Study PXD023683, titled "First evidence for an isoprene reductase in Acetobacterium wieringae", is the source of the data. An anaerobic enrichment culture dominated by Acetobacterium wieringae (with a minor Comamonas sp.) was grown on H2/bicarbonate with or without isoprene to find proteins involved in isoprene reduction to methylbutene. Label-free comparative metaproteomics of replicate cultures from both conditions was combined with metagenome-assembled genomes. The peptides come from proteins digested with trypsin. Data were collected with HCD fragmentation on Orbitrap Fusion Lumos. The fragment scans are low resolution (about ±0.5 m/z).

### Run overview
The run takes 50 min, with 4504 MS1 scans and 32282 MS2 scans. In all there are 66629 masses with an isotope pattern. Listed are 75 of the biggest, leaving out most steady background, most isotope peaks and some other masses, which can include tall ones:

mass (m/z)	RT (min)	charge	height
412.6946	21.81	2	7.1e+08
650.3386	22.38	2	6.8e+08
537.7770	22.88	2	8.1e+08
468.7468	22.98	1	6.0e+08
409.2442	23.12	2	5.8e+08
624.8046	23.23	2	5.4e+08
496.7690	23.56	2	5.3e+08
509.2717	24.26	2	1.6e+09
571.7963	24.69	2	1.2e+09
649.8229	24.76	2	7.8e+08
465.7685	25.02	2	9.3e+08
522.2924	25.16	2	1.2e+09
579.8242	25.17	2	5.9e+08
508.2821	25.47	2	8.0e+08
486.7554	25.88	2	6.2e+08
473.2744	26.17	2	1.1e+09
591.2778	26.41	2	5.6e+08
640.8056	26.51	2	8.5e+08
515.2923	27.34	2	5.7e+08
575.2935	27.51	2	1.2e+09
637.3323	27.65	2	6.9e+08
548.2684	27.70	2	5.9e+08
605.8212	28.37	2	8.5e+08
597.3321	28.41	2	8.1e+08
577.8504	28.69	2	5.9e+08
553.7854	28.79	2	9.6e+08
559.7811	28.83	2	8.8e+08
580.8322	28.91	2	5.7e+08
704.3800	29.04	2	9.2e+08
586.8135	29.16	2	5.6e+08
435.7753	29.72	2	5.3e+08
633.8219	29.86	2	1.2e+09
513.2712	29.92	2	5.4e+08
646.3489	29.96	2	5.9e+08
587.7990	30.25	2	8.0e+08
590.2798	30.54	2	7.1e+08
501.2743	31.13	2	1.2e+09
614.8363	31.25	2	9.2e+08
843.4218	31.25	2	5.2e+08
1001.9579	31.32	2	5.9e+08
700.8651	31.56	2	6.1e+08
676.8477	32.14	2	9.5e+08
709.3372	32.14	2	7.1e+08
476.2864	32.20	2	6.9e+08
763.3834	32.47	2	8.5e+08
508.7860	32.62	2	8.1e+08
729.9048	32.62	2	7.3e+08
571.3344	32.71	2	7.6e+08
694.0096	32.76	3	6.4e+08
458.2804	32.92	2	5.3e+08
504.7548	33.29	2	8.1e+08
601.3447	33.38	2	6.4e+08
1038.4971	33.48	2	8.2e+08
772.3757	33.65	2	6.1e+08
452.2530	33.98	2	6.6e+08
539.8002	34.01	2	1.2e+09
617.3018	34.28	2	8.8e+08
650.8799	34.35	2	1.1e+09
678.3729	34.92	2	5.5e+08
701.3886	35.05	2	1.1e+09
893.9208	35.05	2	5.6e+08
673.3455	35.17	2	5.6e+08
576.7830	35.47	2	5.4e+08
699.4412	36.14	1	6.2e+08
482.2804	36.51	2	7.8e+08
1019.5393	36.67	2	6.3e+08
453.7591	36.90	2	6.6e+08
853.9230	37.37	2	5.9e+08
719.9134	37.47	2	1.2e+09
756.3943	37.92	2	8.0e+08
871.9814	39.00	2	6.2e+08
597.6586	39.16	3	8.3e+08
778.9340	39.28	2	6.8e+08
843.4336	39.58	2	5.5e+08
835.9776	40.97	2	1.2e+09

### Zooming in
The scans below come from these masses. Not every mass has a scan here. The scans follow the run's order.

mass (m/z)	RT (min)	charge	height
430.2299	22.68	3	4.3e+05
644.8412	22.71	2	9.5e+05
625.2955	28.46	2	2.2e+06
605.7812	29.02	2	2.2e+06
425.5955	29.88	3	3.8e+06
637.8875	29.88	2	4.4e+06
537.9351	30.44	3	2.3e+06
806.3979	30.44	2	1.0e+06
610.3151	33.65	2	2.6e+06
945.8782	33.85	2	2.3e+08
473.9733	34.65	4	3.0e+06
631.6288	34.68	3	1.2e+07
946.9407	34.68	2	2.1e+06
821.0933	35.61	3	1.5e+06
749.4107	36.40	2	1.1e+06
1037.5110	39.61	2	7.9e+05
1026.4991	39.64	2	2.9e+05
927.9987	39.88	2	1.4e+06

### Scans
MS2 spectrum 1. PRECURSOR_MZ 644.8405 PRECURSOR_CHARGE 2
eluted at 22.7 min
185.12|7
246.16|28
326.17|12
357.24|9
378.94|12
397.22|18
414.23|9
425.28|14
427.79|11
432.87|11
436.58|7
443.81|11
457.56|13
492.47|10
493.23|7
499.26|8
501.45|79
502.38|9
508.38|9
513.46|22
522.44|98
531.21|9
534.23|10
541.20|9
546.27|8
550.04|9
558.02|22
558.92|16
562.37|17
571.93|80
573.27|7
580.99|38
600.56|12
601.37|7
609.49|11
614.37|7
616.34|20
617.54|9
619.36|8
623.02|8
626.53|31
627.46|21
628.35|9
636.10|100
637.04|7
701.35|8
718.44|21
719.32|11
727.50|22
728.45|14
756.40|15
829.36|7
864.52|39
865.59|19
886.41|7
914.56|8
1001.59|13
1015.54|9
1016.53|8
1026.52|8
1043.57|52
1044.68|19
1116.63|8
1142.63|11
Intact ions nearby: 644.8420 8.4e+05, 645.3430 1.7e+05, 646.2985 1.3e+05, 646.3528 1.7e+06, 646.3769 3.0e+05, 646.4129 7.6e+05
Ion assignments:
- y2+ +VK, 246.16
- y6+, 727.50
- y7+ +H, 864.52
- y7++, 432.87
- y8+ +H, 1001.59
- y8++, 501.45
- y9+ +D, 1116.63
- y10++ +T, 609.49
- b4+, 425.28
- b5+ +H, 562.37
- b6+ +R, 718.44
- b8+ +PV, 914.56
- b9+ +E, 1043.57
- b9++, 522.44
- b10+ +V, 1142.63
- b10++, 571.93
- y3-H2O+, 357.24
- b6-NH3+, 701.35
- b9-NH3+, 1026.52
- a4+, 397.22
- a9+, 1015.54
- precursor-H2O++, 636.10
- b6+ 13C, 719.32
- y7+ 13C, 865.59
- b9+ 13C, 1044.68
Interpretation: ATDHHRPVEVK (prob. 99%)

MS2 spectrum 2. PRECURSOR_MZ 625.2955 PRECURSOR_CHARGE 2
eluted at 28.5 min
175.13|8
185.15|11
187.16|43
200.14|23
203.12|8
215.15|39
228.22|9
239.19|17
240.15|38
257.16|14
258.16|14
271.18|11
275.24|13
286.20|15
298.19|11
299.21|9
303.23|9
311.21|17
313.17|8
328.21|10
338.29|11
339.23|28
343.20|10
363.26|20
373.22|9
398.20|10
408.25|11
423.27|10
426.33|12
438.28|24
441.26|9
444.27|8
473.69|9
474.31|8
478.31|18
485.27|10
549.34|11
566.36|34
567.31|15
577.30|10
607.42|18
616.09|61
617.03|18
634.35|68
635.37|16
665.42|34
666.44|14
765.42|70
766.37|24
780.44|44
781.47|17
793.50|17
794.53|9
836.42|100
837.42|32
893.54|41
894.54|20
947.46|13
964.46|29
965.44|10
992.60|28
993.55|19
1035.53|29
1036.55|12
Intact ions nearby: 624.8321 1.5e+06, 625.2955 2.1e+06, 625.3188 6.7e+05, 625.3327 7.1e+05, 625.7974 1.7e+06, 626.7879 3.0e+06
Ion assignments:
- y1+ +R, 175.13
- y3+ +TS, 363.26
- y4+ +D, 478.31
- y5+ +V, 577.30
- y6+ +G, 634.35
- y7+ +M, 765.42
- y8+ +A, 836.42
- y9+ +Q, 964.46
- y10+ +A, 1035.53
- b2+ +DV, 215.15
- b3+ +A, 286.20
- b5+ +QA, 485.27
- y9-NH3+, 947.46
- a2+, 187.16
- a3+, 258.16
- precursor-H2O++, 616.09
- y6+ 13C, 635.37
- y7+ 13C, 766.37
- y8+ 13C, 837.42
- y9+ 13C, 965.44
- y10+ 13C, 1036.55
Interpretation: DVAQAMGVDTSR (prob. 99%)

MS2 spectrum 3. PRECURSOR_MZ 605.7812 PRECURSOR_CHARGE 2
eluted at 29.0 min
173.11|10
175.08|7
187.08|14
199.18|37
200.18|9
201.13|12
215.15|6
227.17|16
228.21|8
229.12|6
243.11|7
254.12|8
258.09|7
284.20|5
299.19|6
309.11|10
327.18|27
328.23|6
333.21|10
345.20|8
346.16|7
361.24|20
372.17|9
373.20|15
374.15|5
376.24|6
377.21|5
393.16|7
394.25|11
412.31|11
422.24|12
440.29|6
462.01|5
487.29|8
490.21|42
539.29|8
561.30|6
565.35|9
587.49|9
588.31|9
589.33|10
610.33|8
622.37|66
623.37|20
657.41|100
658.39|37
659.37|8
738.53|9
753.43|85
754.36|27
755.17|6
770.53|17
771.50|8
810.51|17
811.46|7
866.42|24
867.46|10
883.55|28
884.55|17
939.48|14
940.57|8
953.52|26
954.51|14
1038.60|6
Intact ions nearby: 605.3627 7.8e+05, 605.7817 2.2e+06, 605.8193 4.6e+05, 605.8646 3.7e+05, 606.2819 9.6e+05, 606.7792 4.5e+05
Ion assignments:
- y1+ +R, 175.08
- y5+, 565.35
- y6+ +G, 622.37
- y7+ +M, 753.43
- y8+ +I, 866.42
- y9+ +S, 953.52
- b2+ +EG, 187.08
- b3+ +A, 258.09
- b4+ +S, 345.20
- b6+ +IM, 589.33
- b4-H2O+, 327.18
- b5-H2O+, 440.29
- a6+, 561.30
- y6+ 13C, 623.37
- y7+ 13C, 754.36
- y8+ 13C, 867.46
- y9+ 13C, 954.51
Interpretation: EGASIMGSTMAR (prob. 99%)

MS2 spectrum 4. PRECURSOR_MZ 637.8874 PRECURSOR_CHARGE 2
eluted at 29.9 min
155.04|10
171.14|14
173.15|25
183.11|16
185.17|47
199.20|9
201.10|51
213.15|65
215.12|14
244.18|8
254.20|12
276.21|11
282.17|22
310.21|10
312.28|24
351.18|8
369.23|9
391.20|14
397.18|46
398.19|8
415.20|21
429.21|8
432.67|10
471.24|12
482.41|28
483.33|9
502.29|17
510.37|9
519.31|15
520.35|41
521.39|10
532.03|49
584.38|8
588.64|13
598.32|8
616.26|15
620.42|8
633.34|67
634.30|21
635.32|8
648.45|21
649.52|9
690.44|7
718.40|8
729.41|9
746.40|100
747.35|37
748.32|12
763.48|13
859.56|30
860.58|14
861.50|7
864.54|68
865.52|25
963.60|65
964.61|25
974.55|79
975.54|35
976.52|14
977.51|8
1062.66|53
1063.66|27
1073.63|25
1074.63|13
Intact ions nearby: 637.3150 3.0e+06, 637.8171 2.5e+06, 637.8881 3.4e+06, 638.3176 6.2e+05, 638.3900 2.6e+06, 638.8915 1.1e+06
Ion assignments:
- y2+ +YK, 310.21
- y4+ +PL, 520.35
- y5+ +K, 648.45
- y6+ +D, 763.48
- y7+ +T, 864.54
- y8+ +V, 963.60
- y8++, 482.41
- y9+ +V, 1062.66
- y9++, 532.03
- y10++ +L, 588.64
- b2+ +VL, 213.15
- b3+ +V, 312.28
- y4-H2O+, 502.29
- y6-NH3+, 746.40
- a2+, 185.17
- y4+ 13C, 521.39
- y5+ 13C, 649.52
- y6-NH3+ 13C, 747.35
- y7+ 13C, 865.52
- y8+ 13C, 964.61
- y9+ 13C, 1063.66
Interpretation: VLVVTDKPLYK (prob. 99%)

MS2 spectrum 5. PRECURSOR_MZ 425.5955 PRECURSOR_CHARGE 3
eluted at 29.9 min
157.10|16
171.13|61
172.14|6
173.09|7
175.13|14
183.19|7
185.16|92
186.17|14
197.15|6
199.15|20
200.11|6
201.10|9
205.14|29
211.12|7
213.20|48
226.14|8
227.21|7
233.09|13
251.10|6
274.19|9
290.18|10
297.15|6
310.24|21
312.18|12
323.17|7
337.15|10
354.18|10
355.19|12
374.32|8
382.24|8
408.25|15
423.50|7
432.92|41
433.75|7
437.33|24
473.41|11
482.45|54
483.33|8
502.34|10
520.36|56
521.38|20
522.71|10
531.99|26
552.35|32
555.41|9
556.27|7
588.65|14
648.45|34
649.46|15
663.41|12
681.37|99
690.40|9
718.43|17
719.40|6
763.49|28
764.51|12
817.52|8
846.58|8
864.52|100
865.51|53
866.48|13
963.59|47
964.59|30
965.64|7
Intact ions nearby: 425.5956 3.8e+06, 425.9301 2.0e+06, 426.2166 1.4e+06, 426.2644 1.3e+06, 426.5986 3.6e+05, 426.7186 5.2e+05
Same neutral mass as scan 4, in a different charge state and at about the same time. Shared peaks include that scan's y4+, y5+, y6+, y7+, y8+, y8++, y9++ and y10++.
Ion assignments:
- y2+ +YK, 310.24
- y4+ +PL, 520.36
- y5+ +K, 648.45
- y6+ +D, 763.49
- y6++, 382.24
- y7+ +T, 864.52
- y7++, 432.92
- y8+ +V, 963.59
- y8++, 482.45
- y9++ +V, 531.99
- y9+++, 355.19
- y10++ +L, 588.65
- b2+ +VL, 213.20
- b3+ +V, 312.18
- y4-H2O+, 502.34
- y8-H2O++, 473.41
- a2+, 185.16
- y4+ 13C, 521.38
- y5+ 13C, 649.46
- y6+ 13C, 764.51
- y7+ 13C, 865.51
- y8+ 13C, 964.59
Interpretation: VLVVTDKPLYK (prob. 99%)

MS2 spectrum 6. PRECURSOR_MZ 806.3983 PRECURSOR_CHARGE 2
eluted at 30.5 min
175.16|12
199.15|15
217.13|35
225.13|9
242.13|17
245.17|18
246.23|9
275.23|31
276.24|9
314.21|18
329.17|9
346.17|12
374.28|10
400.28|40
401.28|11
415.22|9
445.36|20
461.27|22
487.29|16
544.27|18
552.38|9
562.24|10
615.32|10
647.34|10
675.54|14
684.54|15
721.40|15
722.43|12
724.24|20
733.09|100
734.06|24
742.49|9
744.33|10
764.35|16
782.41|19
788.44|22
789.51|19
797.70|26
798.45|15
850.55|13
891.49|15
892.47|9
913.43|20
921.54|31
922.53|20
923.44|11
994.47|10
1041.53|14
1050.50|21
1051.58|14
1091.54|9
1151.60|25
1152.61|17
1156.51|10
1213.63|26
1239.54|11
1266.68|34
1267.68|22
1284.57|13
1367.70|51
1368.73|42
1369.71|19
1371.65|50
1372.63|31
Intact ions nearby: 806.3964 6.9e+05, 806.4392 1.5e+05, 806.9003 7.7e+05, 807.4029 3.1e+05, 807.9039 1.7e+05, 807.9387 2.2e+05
Ion assignments:
- y2+ +KK, 275.23
- y3+ +V, 374.28
- y4+ +A, 445.36
- y6+ +FE, 721.40
- y7+ +E, 850.55
- y8+ +A, 921.54
- y9+ +E, 1050.50
- y10+ +T, 1151.60
- y11+ +D, 1266.68
- y12+ +T, 1367.70
- y12++, 684.54
- y13++ +P, 733.09
- b2+ +FP, 245.17
- b3+ +T, 346.17
- b4+ +D, 461.27
- b5+ +T, 562.24
- b8+ +EAE, 891.49
- b5-H2O+, 544.27
- b7-H2O+, 744.33
- a2+, 217.13
- precursor-H2O++, 797.70
- b8+ 13C, 892.47
- y8+ 13C, 922.53
- y9+ 13C, 1051.58
- y10+ 13C, 1152.61
- y11+ 13C, 1267.68
- y12+ 13C, 1368.73
Interpretation: FPTDTEAEFEAVKK (prob. 99%)

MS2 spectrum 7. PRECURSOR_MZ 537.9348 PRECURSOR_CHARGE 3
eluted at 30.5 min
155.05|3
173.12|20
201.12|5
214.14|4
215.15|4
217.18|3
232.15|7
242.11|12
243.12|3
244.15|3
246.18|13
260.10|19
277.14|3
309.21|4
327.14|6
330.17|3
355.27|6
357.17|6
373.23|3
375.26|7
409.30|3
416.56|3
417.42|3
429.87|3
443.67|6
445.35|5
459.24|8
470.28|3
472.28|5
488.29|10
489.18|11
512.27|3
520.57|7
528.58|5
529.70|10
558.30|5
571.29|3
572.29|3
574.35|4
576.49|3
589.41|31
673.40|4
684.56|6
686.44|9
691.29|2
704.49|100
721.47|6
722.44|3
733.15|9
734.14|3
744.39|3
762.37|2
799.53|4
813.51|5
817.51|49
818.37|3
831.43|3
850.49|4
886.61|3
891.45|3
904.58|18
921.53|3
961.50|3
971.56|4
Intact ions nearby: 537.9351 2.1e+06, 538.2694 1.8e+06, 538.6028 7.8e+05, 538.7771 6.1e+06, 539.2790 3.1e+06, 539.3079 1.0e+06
Same neutral mass as scan 6, at another charge and at about the same time. Shared peaks include that scan's b8+, y4+, y6+, y7+, y8+ and y12++.
Ion assignments:
- y4+, 445.35
- y5+ +E, 574.35
- y6+ +F, 721.47
- y7+ +E, 850.49
- y8+ +A, 921.53
- y10++ +TE, 576.49
- y12++ +TD, 684.56
- y13+++ +P, 489.18
- b6+, 691.29
- b7+ +A, 762.37
- b8+ +E, 891.45
- y6-NH3+, 704.49
- y8-NH3+, 904.58
- a2+, 217.18
- y13++ or b13++, 733.15
- y6+ 13C, 722.44
Interpretation: FPTDTEAEFEAVKK (prob. 99%)

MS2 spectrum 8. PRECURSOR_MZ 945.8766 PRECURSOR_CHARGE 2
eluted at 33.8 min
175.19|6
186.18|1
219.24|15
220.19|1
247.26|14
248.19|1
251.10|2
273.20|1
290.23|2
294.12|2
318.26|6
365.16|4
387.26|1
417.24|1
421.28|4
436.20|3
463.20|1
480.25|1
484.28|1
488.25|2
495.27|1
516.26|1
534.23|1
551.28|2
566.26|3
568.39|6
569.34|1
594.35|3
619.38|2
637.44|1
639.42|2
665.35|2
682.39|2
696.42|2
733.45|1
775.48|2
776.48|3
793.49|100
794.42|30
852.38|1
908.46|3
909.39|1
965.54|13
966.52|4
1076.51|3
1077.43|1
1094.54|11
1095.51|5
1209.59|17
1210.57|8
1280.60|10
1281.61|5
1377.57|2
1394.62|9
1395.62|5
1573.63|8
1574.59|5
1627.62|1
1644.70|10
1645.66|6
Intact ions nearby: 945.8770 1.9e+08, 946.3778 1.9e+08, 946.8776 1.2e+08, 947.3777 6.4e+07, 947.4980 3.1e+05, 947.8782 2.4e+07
Ion assignments:
- y1+ +R, 175.19
- y2+ +D, 290.23
- y3+ +M, 421.28
- y4+ +F, 568.39
- y5+ +A, 639.42
- y6+ +G, 696.42
- y7+ +P, 793.49
- y9+ +GD, 965.54
- y10+ +E, 1094.54
- y11+ +D, 1209.59
- y12+ +A, 1280.60
- y13+ +N, 1394.62
- b6+, 682.39
- y4-NH3+, 551.28
- y7-NH3+, 776.48
- y10-H2O+, 1076.51
- b5-NH3+, 594.35
- b6-NH3+, 665.35
- a15+, 1573.63
- y4+ 13C, 569.34
- y7+ 13C, 794.42
- y10+ 13C, 1095.51
- y11+ 13C, 1210.57
- y12+ 13C, 1281.61
- y13+ 13C, 1395.62
Interpretation: YMVCNADEGDPGAFMDR (prob. 99%)

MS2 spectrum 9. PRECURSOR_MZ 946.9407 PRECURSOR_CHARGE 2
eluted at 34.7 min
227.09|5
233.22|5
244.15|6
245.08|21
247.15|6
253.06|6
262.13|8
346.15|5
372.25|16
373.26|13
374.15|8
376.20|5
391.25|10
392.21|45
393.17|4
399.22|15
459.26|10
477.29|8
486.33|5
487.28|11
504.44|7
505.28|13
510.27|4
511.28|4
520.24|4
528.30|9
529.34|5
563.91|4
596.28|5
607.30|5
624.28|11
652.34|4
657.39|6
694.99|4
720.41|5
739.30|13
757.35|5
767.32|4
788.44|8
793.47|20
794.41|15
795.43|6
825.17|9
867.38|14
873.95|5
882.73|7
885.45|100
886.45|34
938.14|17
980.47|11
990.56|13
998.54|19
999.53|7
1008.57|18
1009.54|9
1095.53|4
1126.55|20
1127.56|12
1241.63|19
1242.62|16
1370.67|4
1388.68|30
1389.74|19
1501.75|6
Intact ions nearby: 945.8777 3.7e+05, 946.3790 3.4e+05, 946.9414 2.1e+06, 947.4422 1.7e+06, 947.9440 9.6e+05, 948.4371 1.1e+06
Ion assignments:
- y2+ +DK, 262.13
- y3+ +H, 399.22
- y4+ +E, 528.30
- y5+ +E, 657.39
- y6+ +M, 788.44
- y7+ +P, 885.45
- y8+ +I, 998.54
- y9+ +K, 1126.55
- y9++, 563.91
- y10+ +D, 1241.63
- y11+ +F, 1388.68
- y11++, 694.99
- y12+ +I, 1501.75
- y13++ +F, 825.17
- b2+ +ED, 245.08
- b3+ +F, 392.21
- b4+ +I, 505.28
- b5+ +F, 652.34
- b6+ +D, 767.32
- b8+ +KI, 1008.57
- y2-H2O+, 244.15
- y4-H2O+, 510.27
- y7-H2O+, 867.38
- y8-H2O+, 980.47
- y11-H2O+, 1370.67
- b2-H2O+, 227.09
- b4-H2O+, 487.28
- b8-H2O+, 990.56
- a4+, 477.29
- a5+, 624.28
- a6+, 739.30
- precursor-H2O++, 938.14
- b3+ 13C, 393.17
- y7+ 13C, 886.45
- y8+ 13C, 999.53
- b8+ 13C, 1009.54
- y9+ 13C, 1127.56
- y10+ 13C, 1242.62
- y11+ 13C, 1389.74
Interpretation: EDFIFDKIPMEEHDK (prob. 99%)

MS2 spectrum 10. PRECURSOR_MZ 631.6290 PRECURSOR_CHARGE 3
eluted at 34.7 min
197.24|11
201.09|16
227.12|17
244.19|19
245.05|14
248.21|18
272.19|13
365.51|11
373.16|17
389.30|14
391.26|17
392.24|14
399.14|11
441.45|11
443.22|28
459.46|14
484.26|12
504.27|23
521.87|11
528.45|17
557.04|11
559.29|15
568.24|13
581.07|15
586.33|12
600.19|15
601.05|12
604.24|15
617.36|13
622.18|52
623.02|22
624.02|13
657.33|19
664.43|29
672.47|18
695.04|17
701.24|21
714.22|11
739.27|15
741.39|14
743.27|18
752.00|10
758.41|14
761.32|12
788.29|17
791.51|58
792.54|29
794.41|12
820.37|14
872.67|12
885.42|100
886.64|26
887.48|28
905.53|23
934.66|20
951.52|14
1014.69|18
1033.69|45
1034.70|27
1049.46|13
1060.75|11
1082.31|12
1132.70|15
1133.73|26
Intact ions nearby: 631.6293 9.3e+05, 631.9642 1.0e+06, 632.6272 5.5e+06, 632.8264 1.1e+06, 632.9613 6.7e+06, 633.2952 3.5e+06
The same neutral mass as scan 9, in a different charge state and at about the same time. Shared peaks include scan 9's y3+, y4+, y5+, y6+, y7+ and y11++.
Ion assignments:
- y3+ +HDK, 399.14
- y4+ +E, 528.45
- y5+ +E, 657.33
- y6+ +M, 788.29
- y7+ +P, 885.42
- y7++, 443.22
- y11++, 695.04
- b2-H2O+, 227.12
Interpretation: EDFIFDKIPMEEHDK (prob. 99%)

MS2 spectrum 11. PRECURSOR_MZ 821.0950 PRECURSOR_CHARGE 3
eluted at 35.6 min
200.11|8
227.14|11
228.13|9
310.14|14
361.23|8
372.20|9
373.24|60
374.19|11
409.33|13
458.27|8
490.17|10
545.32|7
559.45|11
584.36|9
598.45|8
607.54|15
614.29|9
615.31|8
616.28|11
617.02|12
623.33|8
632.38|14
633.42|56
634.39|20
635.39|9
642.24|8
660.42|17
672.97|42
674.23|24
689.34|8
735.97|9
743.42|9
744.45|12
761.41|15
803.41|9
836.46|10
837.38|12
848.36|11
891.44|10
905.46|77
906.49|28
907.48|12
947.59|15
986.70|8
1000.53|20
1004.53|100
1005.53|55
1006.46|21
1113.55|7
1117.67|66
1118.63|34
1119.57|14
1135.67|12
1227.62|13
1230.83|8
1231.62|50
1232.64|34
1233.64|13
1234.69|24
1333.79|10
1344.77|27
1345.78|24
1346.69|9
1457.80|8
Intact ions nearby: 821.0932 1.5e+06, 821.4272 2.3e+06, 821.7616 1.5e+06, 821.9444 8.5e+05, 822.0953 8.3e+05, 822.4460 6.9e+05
Ion assignments:
- y3+ +PEK, 373.24
- y5+ +PY, 633.42
- y7+ +SQ, 848.36
- y8+ +G, 905.46
- y10+ +IV, 1117.67
- y11+ +I, 1230.83
- y19++, 986.70
- b3+ +KMT, 361.23
- b4+ +E, 490.17
- b6+ +GI, 660.42
- b9+ +TGE, 947.59
- b12+ +GLN, 1231.62
- b6-H2O+, 642.24
- a6+, 632.38
- b11++ or y10++, 559.45
- b12-H2O++ or y11-NH3++, 607.54
- y12++ or b13++, 672.97
- b7-H2O+ or y6-H2O+, 743.42
- b7-NH3+ or y6-NH3+, 744.45
- y6+ or b7+, 761.41
- y9+ or b10+, 1004.53
- y12+ or b13+, 1344.77
- b14+ or y13+, 1457.80
- y3+ 13C, 374.19
- y5+ 13C, 634.39
- y8+ 13C, 906.49
- y10+ 13C, 1118.63
- b12+ 13C, 1232.64
Interpretation: KMTEGITGEGLNIIVGSQPYPEK (prob. 99%)

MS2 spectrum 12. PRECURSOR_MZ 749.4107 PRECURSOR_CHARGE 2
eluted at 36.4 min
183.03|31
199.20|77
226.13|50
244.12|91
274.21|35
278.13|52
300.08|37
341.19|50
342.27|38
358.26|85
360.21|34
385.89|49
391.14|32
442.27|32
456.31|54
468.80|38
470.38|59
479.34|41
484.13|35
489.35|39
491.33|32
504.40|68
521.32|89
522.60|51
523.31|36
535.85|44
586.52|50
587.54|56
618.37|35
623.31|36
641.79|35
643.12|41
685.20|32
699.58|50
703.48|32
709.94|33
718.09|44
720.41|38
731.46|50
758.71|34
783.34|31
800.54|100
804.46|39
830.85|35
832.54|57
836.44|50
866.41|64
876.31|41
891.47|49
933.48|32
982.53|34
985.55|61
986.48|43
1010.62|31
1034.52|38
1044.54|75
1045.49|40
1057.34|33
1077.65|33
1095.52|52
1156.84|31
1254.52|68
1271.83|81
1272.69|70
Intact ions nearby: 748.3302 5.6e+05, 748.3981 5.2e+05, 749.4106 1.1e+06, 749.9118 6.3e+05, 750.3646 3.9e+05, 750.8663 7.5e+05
Ion assignments:
- y2+ +PK, 244.12
- y3+ +N, 358.26
- y5+ +LD, 586.52
- y6+ +L, 699.58
- y7+ +T, 800.54
- y10+ +ENL, 1156.84
- y11+ +D, 1271.83
- a2+, 199.20
- y11+ 13C, 1272.69
Interpretation: LLDENLTLLDNPK (prob. 99%)

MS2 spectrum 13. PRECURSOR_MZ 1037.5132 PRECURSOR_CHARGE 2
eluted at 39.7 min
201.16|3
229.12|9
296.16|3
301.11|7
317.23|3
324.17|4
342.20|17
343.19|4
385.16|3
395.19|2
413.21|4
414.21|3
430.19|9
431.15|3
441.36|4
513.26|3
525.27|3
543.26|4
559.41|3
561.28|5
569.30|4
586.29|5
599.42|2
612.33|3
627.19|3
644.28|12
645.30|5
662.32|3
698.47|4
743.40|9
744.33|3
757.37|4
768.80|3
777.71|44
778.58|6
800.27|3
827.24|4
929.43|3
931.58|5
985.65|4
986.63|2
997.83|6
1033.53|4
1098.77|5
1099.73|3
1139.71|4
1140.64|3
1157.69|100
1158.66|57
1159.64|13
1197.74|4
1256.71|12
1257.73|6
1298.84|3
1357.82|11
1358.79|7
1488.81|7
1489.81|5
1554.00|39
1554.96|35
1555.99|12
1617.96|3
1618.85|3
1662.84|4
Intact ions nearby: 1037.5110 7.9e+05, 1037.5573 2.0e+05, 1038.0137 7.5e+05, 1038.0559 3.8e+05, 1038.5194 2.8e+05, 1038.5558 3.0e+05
Ion assignments: none made
Interpretation: not identified

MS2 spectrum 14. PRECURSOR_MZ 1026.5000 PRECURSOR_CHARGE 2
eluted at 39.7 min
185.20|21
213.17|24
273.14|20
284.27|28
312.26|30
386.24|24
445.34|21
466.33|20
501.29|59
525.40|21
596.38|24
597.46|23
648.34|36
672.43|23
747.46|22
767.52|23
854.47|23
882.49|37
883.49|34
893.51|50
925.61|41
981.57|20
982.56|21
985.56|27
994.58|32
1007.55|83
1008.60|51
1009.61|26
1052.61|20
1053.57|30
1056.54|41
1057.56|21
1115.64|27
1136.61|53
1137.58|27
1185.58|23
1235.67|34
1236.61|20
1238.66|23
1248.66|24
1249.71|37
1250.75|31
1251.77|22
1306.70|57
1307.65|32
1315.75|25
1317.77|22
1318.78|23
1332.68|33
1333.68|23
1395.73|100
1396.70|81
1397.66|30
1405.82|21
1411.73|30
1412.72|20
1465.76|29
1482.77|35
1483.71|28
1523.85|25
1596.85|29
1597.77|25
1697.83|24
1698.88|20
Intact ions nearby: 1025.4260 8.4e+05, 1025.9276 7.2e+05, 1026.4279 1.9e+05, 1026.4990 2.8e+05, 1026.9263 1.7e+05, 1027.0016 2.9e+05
Ion assignments:
- y4+, 466.33
- y7+ +MQE, 854.47
- y8+ +M, 985.56
- y9+ +A, 1056.54
- y10+ +E, 1185.58
- y12+ +PL, 1395.73
- y13+ +S, 1482.77
- y14+ +N, 1596.85
- y15+ +T, 1697.83
- b2+ +VI, 213.17
- b3+ +A, 284.27
- y13-NH3+, 1465.76
- a2+, 185.20
- y9+ 13C, 1057.56
- y12+ 13C, 1396.70
- y13+ 13C, 1483.71
- y14+ 13C, 1597.77
- y15+ 13C, 1698.88
Interpretation: VIAATNSPLEAMMQEGSFR (prob. 99%)

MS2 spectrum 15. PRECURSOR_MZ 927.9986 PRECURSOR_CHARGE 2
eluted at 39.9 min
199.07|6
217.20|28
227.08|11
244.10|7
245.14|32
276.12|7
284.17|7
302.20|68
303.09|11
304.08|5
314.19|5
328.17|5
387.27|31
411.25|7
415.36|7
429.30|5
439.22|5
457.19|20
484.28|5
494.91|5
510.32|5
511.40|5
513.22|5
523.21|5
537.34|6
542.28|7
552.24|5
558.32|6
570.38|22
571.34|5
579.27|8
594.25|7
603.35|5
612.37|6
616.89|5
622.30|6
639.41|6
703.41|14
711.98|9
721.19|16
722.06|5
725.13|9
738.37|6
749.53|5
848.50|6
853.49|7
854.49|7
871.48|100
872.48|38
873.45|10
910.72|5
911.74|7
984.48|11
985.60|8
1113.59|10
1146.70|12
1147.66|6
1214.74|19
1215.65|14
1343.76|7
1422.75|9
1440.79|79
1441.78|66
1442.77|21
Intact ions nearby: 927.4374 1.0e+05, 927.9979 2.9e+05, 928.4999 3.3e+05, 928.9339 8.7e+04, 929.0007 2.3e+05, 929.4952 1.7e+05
Ion assignments:
- y2+ +EK, 276.12
- y6+, 703.41
- y8+ +PA, 871.48
- y10+ +EI, 1113.59
- y11+ +T, 1214.74
- y12+ +E, 1343.76
- y13+ +P, 1440.79
- y13++, 721.19
- b2+ +MI, 245.14
- b3+ +G, 302.20
- b4+ +I, 415.36
- y8-NH3+, 854.49
- y13-H2O+, 1422.75
- y13-H2O++, 711.98
- b2-H2O+, 227.08
- b3-H2O+, 284.17
- a2+, 217.20
- a4+, 387.27
- a5+, 484.28
- b9+ or y9+, 984.48
- y8+ 13C, 872.48
- y11+ 13C, 1215.65
- y13+ 13C, 1441.78
Interpretation: MIGIPETEIPALNLSEK (prob. 99%)

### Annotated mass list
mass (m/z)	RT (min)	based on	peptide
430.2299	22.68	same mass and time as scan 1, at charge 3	ATDHHRPVEVK
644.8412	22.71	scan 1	ATDHHRPVEVK
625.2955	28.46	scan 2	DVAQAMGVDTSR
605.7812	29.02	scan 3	EGASIMGSTMAR
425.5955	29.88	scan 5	VLVVTDKPLYK
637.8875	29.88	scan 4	VLVVTDKPLYK
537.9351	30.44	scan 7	FPTDTEAEFEAVKK
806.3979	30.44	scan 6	FPTDTEAEFEAVKK
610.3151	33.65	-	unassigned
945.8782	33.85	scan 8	YMVCNADEGDPGAFMDR
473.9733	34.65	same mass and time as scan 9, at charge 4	EDFIFDKIPMEEHDK
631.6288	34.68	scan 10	EDFIFDKIPMEEHDK
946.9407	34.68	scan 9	EDFIFDKIPMEEHDK
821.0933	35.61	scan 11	KMTEGITGEGLNIIVGSQPYPEK
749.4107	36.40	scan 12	LLDENLTLLDNPK
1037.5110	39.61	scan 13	unassigned
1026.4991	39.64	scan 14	VIAATNSPLEAMMQEGSFR
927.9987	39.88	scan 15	MIGIPETEIPALNLSEK